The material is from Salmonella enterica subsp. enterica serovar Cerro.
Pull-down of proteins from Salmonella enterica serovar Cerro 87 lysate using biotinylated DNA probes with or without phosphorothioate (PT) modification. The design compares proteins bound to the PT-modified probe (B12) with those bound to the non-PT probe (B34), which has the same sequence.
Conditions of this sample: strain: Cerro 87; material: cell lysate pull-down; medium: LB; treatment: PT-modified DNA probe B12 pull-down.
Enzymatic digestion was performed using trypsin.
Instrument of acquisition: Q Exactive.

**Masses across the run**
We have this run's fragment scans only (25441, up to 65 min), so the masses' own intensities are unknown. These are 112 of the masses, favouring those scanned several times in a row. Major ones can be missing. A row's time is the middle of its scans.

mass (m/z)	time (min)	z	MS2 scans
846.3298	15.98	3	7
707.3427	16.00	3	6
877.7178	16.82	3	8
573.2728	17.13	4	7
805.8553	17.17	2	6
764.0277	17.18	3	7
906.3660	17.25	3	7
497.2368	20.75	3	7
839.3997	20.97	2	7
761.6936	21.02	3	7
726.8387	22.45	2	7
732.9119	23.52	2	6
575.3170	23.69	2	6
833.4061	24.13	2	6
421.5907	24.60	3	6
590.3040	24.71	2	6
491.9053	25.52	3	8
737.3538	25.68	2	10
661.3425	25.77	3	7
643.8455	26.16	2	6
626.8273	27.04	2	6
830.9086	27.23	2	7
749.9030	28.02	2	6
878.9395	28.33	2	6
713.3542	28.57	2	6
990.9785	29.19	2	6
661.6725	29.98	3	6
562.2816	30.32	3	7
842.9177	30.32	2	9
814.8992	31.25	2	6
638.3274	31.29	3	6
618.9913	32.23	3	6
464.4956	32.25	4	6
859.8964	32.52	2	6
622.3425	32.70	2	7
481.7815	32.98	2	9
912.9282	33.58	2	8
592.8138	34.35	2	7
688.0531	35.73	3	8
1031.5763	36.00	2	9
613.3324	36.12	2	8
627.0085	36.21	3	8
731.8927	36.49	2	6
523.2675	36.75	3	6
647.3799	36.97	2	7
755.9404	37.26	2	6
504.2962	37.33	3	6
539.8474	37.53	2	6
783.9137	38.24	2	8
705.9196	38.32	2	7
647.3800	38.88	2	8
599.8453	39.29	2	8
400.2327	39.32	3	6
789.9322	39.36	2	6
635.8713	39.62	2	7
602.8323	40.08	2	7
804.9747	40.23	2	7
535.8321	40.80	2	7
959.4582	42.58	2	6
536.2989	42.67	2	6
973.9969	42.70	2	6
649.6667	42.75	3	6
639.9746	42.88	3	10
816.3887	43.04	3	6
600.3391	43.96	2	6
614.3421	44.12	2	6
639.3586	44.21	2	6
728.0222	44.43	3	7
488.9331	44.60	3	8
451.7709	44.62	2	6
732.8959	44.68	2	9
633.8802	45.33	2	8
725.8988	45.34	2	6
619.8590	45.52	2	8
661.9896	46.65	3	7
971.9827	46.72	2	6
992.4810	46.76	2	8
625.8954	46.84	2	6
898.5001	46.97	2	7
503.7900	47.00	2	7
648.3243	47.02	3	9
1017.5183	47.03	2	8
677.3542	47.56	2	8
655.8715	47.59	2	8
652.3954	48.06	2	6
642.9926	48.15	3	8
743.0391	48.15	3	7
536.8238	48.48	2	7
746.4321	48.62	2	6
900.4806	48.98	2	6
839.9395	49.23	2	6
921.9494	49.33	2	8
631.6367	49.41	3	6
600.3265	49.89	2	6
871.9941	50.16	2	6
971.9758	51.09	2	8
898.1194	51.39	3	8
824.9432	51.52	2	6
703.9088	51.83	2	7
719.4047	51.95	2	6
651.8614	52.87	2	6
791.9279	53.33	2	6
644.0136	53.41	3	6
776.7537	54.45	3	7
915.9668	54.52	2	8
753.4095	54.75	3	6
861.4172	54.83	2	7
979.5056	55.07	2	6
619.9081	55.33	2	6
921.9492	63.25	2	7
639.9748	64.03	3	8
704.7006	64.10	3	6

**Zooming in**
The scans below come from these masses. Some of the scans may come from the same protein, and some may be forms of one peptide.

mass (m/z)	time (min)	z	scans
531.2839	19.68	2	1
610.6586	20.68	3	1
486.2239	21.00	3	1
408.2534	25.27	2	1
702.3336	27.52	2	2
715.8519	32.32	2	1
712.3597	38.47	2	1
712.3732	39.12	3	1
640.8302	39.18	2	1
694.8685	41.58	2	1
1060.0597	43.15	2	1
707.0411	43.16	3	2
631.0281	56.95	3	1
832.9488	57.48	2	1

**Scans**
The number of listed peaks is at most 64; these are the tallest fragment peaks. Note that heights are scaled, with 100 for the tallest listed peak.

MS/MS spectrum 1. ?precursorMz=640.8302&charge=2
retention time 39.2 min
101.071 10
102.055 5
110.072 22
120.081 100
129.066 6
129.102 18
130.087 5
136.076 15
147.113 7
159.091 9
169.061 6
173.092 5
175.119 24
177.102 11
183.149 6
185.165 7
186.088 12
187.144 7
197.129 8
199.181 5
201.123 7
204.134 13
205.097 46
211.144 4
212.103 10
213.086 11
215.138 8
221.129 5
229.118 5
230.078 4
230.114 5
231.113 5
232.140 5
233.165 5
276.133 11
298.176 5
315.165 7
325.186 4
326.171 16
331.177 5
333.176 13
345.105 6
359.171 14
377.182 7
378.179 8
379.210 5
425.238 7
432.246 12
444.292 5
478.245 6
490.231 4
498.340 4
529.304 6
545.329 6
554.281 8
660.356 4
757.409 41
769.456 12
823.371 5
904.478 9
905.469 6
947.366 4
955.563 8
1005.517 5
Call: FGATFPDIVEGK, 0.99
Labelled peaks: Imm-F 120.081, b(2) 205.097, y(7) 757.409, y(1)-H2O 129.102, internal-PDI 326.171, b(4)-H2O 359.171, y(2) 204.134, y(3) 333.176, y(4) 432.246, internal-PD 213.086, a(2) 177.102, b(3) 276.133, internal-GAT-H2O 212.103, internal-GA-CO 101.071, y(8) 904.478, internal-PDIVE 554.281, y(1) 147.113, y(3)-H2O 315.165, internal-DI-CO 201.123, b(4) 377.182, internal-PDIV 425.238, internal-GA 129.066, y(5) 545.329, y(1)-NH3 130.087, internal-GAT 230.114, internal-AT 173.092, y(7)(2+) 379.210, y(9) 1005.517, internal-DI 229.118, Imm-E 102.055, y(6) 660.356

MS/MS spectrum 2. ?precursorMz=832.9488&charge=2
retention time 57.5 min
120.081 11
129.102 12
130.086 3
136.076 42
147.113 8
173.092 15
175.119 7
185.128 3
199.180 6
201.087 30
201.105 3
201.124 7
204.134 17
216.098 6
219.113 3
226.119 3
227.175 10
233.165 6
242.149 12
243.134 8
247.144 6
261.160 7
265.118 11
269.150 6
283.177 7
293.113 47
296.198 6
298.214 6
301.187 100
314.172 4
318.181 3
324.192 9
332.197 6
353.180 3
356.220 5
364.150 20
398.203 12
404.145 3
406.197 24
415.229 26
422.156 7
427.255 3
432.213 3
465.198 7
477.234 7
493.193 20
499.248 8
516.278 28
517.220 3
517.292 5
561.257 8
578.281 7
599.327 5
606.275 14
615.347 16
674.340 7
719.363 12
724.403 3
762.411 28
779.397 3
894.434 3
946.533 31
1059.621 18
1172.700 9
Call: AEYELLLAFVTNPGK, 0.99
Labelled peaks: y(3) 301.187, internal-EY 293.113, Imm-Y 136.076, y(9) 946.533, b(2) 201.087, y(7) 762.411, y(5) 516.278, y(4) 415.229, internal-YEL 406.197, b(3) 364.150, b(4) 493.193, y(10) 1059.621, y(2) 204.134, y(6) 615.347, a(2) 173.092, b(5) 606.275, b(6) 719.363, y(1)-H2O 129.102, y(4)-NH3 398.203, internal-EY-CO 265.118, Imm-F 120.081, internal-LL 227.175, y(11) 1172.700, y(1) 147.113, internal-EL 243.134, y(5)-NH3 499.248, a(4) 465.198, a(5) 578.281, y(3)-H2O 283.177, internal-EYE 422.156, internal-VT 201.124, internal-LAF 332.197, internal-TN 216.098, internal-LLA 298.214, internal-FV 247.144, internal-LL-CO 199.180, internal-ELL 356.220, internal-AF 219.113, internal-LA 185.128, internal-EYE-H2O 404.145, internal-AFV 318.181, y(1)-NH3 130.086

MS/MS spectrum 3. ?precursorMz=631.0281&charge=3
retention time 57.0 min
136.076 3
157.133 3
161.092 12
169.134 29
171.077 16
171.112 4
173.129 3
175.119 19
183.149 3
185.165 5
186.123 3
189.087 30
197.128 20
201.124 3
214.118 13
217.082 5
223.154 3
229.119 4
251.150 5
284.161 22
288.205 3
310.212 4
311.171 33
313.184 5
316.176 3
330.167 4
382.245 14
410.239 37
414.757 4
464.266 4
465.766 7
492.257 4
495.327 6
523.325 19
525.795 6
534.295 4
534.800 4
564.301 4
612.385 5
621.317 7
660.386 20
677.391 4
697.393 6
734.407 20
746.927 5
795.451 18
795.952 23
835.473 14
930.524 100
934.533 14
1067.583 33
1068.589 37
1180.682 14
Call: TSLPVNVLHPVLMAMLR, 0.99
Labelled peaks: y(8) 930.524, y(9) isotope 1068.589, internal-PVNV 410.239, y(9) 1067.583, internal-PVN 311.171, b(2) 189.087, internal-PV-CO 169.134, y(14)(2+) isotope 795.952, b(3)-H2O 284.161, internal-PV 197.128, internal-PVNVLH 660.386, y(6) 734.407, y(1) 175.119, internal-PVNVL 523.325, y(14)(2+) 795.451, b(2)-H2O 171.077, internal-VN 214.118, a(2) 161.092, y(5) 621.317, y(8)(2+) 465.766, y(12)(2+) 697.393, internal-VNV 313.184, internal-LH 251.150, y(13)(2+) 746.927, y(9)(2+) isotope 534.800, internal-LPV 310.212, y(9)(2+) 534.295, internal-VN-CO 186.123, internal-SL 201.124, internal-LH-CO 223.154, y(2) 288.205, internal-SL-CO 173.129

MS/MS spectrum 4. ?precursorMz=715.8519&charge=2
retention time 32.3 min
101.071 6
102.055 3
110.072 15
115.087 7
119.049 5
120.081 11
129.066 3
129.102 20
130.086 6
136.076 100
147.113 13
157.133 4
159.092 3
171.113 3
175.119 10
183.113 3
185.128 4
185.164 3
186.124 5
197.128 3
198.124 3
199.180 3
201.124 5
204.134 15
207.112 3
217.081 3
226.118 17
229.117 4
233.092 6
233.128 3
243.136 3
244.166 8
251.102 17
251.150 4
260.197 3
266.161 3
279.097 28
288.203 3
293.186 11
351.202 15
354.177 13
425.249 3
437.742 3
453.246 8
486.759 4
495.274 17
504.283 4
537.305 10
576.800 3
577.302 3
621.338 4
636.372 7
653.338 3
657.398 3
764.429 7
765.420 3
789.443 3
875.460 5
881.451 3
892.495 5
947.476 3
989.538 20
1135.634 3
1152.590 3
Call: YDYPQQVSVFGK, 0.99
Labelled peaks: Imm-Y 136.076, b(2) 279.097, y(1)-H2O 129.102, y(9) 989.538, internal-PQ 226.118, y(9)(2+) 495.274, a(2) 251.102, y(2) 204.134, y(3) 351.202, y(1) 147.113, internal-PQQ 354.177, Imm-F 120.081, y(5) 537.305, internal-PQQV 453.246, y(7) 764.429, y(6) 636.372, Imm-Q 101.071, y(1)-NH3 130.086, y(2)-H2O 186.124, y(8)-NH3 875.460, y(8) 892.495, y(9)-NH3(2+) 486.759, y(8)-H2O(2+) 437.742, y(10) 1152.590, internal-PQ-CO 198.124, y(10)(2+) isotope 577.302, y(10)(2+) 576.800

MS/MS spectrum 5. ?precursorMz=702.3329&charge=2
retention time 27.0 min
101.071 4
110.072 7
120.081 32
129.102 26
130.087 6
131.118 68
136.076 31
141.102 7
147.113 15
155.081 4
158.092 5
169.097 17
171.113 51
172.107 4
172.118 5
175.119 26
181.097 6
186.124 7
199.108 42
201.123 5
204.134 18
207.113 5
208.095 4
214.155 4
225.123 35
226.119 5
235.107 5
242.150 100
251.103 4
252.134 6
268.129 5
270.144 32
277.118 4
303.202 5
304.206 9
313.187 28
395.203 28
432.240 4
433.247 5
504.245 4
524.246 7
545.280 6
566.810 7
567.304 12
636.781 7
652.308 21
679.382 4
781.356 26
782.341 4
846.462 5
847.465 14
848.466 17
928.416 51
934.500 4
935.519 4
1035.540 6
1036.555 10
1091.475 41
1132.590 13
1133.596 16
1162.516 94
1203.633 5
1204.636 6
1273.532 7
Call: LQAYFEQEGYR, 0.99
Labelled peaks: b(2) 242.150, y(9) 1162.516, y(7) 928.416, y(8) 1091.475, b(2)-NH3 225.123, Imm-F 120.081, Imm-Y 136.076, y(3) 395.203, b(3) 313.187, y(1) 175.119, y(5) 652.308, y(4) 524.246, y(10)-H2O(2+) 636.781, internal-AY-CO 207.113, y(1)-NH3 158.092, internal-AY 235.107, internal-FE 277.118, Imm-Q 101.071, a(2) 214.155

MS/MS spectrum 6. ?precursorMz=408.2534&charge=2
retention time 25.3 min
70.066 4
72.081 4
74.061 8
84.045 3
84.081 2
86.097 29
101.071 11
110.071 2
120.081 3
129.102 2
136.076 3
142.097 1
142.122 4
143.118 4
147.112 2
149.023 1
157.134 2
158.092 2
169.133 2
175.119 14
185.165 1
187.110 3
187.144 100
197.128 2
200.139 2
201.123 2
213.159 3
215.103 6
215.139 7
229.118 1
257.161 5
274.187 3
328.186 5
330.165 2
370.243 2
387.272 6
Call: TIDVLVR, 0.90
Labelled peaks: a(2) 187.144, Imm-L/I 86.097, y(1) 175.119, a(1) 74.061, b(2) 215.139, y(3) 387.272, internal-DV 215.103, internal-IDV 328.186, y(2)-NH3 257.161, Imm-V 72.081, internal-VL 213.159, internal-DV-CO 187.110, y(2) 274.187, b(3) 330.165, y(3)-NH3 370.243, b(2)-H2O 197.128, y(1)-NH3 158.092, internal-ID-CO 201.123, internal-VL-CO 185.165, internal-ID 229.118

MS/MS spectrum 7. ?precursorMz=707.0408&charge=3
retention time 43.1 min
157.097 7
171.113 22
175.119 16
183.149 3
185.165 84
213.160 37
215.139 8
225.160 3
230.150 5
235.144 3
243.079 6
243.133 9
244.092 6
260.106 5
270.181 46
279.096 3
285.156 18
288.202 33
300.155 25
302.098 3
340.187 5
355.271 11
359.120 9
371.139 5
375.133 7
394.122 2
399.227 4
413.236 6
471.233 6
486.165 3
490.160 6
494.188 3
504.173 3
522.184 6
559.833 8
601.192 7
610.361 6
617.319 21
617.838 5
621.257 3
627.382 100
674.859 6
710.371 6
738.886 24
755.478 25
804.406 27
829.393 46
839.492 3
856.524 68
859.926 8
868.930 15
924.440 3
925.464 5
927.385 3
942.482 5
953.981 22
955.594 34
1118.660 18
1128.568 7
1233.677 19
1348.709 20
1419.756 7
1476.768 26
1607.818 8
Call: IVGLEMGADDYVTKPLELR, 0.99
Labelled peaks: y(5) 627.382, a(2) 185.165, y(7) 856.524, b(3) 270.181, b(2) 213.160, y(8) 955.594, y(2) 288.202, y(14)(2+) 804.406, y(13) 1476.768, internal-GLE 300.155, y(6) 755.478, y(13)(2+) 738.886, internal-GL 171.113, y(17)(2+) 953.981, y(16)(3+) 617.319, y(11) 1348.709, y(10) 1233.677, y(9) 1118.660, y(1) 175.119, y(15)(2+) 868.930, internal-LE 243.133, internal-GADD 359.120, y(9)(2+) 559.833, y(15)-H2O(2+) 859.926, internal-LE-CO 215.139, y(14) 1607.818, y(12) 1419.756, internal-VG 157.097, internal-MGAD 375.133, y(12)(2+) 710.371, y(5)-NH3 610.361, internal-GAD 244.092, y(11)(2+) 674.859, internal-MGA 260.106, internal-PLE 340.187, internal-TK 230.150, y(16)(2+) 925.464, internal-DY 279.096, y(7)-NH3 839.492, internal-ADD 302.098, internal-DDY 394.122

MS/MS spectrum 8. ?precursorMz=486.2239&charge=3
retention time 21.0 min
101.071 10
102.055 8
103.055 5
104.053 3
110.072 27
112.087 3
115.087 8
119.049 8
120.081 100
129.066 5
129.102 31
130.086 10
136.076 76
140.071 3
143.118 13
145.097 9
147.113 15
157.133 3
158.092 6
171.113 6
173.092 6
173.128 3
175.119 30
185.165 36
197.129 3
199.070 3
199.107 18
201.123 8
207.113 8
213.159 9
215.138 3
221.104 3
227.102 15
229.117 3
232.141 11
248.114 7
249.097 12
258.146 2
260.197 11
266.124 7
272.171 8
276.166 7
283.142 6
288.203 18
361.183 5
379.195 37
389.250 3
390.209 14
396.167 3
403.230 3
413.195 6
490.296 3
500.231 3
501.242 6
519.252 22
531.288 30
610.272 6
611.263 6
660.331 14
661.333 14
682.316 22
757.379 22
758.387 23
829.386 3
Call: QHFSQFYENTR, 0.99
Labelled peaks: Imm-F 120.081, Imm-Y 136.076, y(1) 175.119, Imm-H 110.072, y(4) 519.252, y(5) 682.316, y(3) 390.209, b(2)-NH3 249.097, a(1) 101.071, Imm-E 102.055, y(2) 276.166, b(2)-H2O 248.114, b(2) 266.124, y(1)-NH3 158.092, b(5)-H2O 610.272, y(4)-H2O 501.242, b(3) 413.195, b(5)-NH3 611.263, b(3)-NH3 396.167, Imm-R-NH3 112.087, b(4) 500.231, y(6) 829.386

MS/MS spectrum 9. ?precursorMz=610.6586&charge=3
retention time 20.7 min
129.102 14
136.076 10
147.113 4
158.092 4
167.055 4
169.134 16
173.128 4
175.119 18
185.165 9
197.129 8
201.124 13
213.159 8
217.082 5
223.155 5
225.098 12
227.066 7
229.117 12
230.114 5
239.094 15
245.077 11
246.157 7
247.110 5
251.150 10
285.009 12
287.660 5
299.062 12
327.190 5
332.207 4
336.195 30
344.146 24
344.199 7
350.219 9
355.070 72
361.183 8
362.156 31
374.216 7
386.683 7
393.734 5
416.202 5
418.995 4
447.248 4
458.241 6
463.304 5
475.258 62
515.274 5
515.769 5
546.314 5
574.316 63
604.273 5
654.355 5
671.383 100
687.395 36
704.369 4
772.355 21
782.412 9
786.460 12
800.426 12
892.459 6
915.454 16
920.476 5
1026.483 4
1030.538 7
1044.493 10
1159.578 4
Call: SHHIVIVEDEPVTQAR, 0.90
Labelled peaks: y(6) 671.383, b(5) 574.316, y(4) 475.258, b(6) 687.395, b(3) 362.156, y(6)(2+) 336.195, b(3)-H2O 344.146, y(1) 175.119, internal-PV-CO 169.134, y(8) 915.454, internal-VT 201.124, y(7) 800.426, b(7) 786.460, b(2) 225.098, b(4)-H2O(2+) 229.117, internal-ED 245.077, internal-HI 251.150, y(9) 1044.493, internal-HIV 350.219, y(7)-H2O 782.412, internal-IV-CO 185.165, internal-PV 197.129, internal-IV 213.159, internal-ED-H2O 227.066, y(2) 246.157, b(6)(2+) 344.199, b(9) 1030.538, y(3) 374.216, y(4)-NH3 458.241, b(9)(2+) 515.769, internal-TQ 230.114, a(5) 546.314, y(6)-NH3 654.355, b(7)(2+) 393.734, internal-ED-CO 217.082, b(5)(2+) 287.660, internal-HI-CO 223.155, internal-HIVI 463.304, y(6)-H2O(2+) 327.190, y(1)-NH3 158.092, y(9)-H2O 1026.483, internal-VT-CO 173.128, b(10) 1159.578

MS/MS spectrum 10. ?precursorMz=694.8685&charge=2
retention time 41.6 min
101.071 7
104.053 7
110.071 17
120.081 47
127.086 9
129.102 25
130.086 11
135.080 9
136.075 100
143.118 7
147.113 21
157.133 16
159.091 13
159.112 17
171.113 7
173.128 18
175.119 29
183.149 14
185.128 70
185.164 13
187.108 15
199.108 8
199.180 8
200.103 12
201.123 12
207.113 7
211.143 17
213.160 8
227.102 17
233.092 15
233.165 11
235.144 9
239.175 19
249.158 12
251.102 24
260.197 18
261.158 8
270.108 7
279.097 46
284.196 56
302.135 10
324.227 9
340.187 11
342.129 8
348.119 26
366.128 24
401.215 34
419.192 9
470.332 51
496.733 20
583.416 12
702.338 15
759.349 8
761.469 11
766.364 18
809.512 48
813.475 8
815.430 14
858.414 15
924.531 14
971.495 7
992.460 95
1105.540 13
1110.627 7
Call: YDSVDPELPLLK, 0.99
Labelled peaks: Imm-Y 136.075, y(4) 470.332, y(7) 809.512, b(2) 279.097, b(3)-H2O 348.119, y(1)-H2O 129.102, a(2) 251.102, b(3) 366.128, y(1) 147.113, y(2) 260.197, y(8) 924.531, y(5) 583.416, internal-PEL 340.187, y(1)-NH3 130.086, internal-DSV 302.135, internal-LPL 324.227, internal-DPE 342.129

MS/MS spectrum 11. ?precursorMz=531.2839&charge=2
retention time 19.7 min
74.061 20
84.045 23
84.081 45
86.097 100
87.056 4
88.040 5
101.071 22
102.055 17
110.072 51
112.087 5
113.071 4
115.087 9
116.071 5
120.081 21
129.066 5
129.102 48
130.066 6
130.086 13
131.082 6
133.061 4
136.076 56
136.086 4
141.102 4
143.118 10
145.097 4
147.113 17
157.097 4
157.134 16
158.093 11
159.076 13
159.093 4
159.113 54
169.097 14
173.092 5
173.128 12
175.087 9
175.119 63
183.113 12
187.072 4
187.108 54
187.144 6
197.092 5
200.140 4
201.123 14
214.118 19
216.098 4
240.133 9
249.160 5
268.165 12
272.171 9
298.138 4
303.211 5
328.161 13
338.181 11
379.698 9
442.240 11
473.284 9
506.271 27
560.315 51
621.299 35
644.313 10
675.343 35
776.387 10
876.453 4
Call: VSVTDSGAGLR, 0.99
Labelled peaks: Imm-L/I 86.097, y(1) 175.119, a(2) 159.113, b(2) 187.108, y(6) 560.315, y(7) 675.343, Imm-T 74.061, b(2)-H2O 169.097, b(3)-H2O 268.165, y(1)-NH3 158.093, y(8) 776.387, y(5) 473.284, Imm-D 88.040, Imm-R-NH3 112.087, internal-SGA 216.098

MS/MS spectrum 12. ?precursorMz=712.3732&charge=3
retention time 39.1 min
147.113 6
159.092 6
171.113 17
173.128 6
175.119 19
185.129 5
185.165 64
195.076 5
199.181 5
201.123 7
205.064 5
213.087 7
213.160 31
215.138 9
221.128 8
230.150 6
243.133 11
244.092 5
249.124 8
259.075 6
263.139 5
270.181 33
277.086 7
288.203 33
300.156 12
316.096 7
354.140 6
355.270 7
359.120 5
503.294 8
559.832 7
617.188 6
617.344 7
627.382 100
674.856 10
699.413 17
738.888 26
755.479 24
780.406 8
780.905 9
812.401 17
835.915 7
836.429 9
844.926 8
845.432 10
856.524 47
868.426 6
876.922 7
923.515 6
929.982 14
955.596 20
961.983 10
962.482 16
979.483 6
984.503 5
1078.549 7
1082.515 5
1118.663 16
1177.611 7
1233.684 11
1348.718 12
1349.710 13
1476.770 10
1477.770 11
Compared with scan 7, this peptide measures about 16.00 Da heavier. The peaks in common include scan 7's y(8), y(9), y(9)(2+), y(10), y(11), y(11)(2+), y(13) and y(13)(2+). Shifted by that mass, divided by the ion's charge: scan 7's y(14)(2+) to 812.401, y(15)(2+) to 876.922, y(17)(2+) to 961.983.
Call: IVGLEM[Oxidation]GADDYVTKPLELR, 0.99
Labelled peaks: y(5) 627.382, a(2) 185.165, y(7) 856.524, y(2) 288.203, b(3) 270.181, b(2) 213.160, y(13)(2+) 738.888, y(6) 755.479, y(8) 955.596, y(1) 175.119, internal-GL 171.113, y(14)(2+) 812.401, y(9) 1118.663, y(17)(2+) isotope 962.482, y(17)-CH4SO(2+) 929.982, y(11) isotope 1349.710, internal-GLE 300.156, y(11) 1348.718, internal-LE 243.133, y(10) 1233.684, y(13) isotope 1477.770, y(17)(2+) 961.983, y(13) 1476.770, y(11)(2+) 674.856, y(15)-CH4SO(2+) isotope 845.432, y(14)-CH4SO(2+) isotope 780.905, internal-LE-CO 215.138, y(14)-CH4SO(2+) 780.406, y(15)-CH4SO(2+) 844.926, internal-EM[Oxidation] 277.086, internal-VT 201.123, y(15)(2+) 876.922, y(9)(2+) 559.832, y(10)(2+) 617.344, internal-VT-CO 173.128, internal-TK 230.150, internal-EM[Oxidation]-H2O 259.075, internal-GADD 359.120, internal-GAD 244.092, internal-M[Oxidation]G 205.064, internal-YV 263.139

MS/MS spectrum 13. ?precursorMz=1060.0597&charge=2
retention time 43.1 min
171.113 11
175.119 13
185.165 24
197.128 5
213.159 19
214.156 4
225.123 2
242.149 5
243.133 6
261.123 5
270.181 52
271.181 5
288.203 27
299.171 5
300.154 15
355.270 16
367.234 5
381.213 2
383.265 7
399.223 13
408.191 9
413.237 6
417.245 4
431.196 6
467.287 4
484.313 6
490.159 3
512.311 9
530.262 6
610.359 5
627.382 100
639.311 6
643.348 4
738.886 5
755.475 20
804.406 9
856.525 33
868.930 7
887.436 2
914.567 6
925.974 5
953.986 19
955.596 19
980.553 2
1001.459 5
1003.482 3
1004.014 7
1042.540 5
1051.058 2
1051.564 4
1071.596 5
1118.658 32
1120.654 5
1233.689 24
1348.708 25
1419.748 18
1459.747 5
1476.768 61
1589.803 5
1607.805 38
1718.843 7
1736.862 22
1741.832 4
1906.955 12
Same neutral mass as scan 7, at another charge and at about the same time. Shared peaks include scan 7's y(11), y(12), y(13), y(13)(2+), y(14), y(14)(2+), y(15)(2+) and y(17)(2+).
Call: IVGLEMGADDYVTKPLELR, 0.99
Labelled peaks: y(5) 627.382, y(13) 1476.768, b(3) 270.181, y(14) 1607.805, y(7) 856.525, y(9) 1118.658, y(2) 288.203, y(11) 1348.708, a(2) 185.165, y(10) 1233.689, y(15) 1736.862, y(6) 755.475, b(2) 213.159, y(17)(2+) 953.986, y(8) 955.596, y(12) 1419.748, a(4) 355.270, internal-GLE 300.154, y(1) 175.119, internal-VGLE 399.223, y(17) 1906.955, internal-GL 171.113, b(5) 512.311, y(14)(2+) 804.406, y(15)(2+) 868.930, y(15)-H2O 1718.843, b(4) 383.265, internal-GLEM 431.196, a(5) 484.313, internal-LE 243.133, y(13)(2+) 738.886, y(13)-NH3 1459.747, b(10) 1001.459, y(5)-NH3 610.359, y(3) 417.245, b(6) 643.348, prec-H2O(2+) isotope 1051.564, prec-H2O(2+) 1051.058, internal-LE-H2O 225.123

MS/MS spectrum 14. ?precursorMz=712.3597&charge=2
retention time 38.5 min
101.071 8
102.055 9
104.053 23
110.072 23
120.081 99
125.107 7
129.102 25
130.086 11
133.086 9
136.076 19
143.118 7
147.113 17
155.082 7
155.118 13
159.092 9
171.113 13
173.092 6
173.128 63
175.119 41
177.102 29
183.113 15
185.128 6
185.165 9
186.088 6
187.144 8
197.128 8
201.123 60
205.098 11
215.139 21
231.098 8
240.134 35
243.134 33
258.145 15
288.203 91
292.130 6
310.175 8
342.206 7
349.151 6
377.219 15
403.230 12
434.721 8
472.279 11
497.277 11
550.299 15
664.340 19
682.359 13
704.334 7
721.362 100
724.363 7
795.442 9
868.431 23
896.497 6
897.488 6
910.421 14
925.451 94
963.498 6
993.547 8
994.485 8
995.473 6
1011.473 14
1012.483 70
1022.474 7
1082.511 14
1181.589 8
Call: unassigned

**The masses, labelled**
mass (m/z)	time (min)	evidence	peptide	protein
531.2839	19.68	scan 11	VSVTDSGAGLR	torR
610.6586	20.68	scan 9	SHHIVIVEDEPVTQAR	torR
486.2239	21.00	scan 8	QHFSQFYENTR	res
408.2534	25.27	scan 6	TIDVLVR	torR
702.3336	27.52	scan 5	LQAYFEQEGYR	torR
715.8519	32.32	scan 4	YDYPQQVSVFGK	res
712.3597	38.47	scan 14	not assigned	-
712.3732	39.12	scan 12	IVGLEM[Oxidation]GADDYVTKPLELR	torR
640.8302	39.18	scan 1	FGATFPDIVEGK	res
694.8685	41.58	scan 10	YDSVDPELPLLK	res
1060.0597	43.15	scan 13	IVGLEMGADDYVTKPLELR	torR
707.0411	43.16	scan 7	IVGLEMGADDYVTKPLELR	torR
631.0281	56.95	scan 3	TSLPVNVLHPVLMAMLR	res
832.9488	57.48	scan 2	AEYELLLAFVTNPGK	torR

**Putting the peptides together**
- Scans 1, 3, 4, 8 and 10: 5 peptides of Type III restriction-modification enzyme StyLTI Res subunit (res, P40815). These scans cover residues 105-115, 224-235, 772-788 and 875-898 of its 990 residues.
- Scans 2, 5, 6, 7, 9, 11, 12 and 13: 6 peptides of TorCAD operon transcriptional regulatory protein TorR (torR, A0A2T9Q479). These scans cover residues 2-39, 89-107, 161-175 and 198-204 of its 230 residues.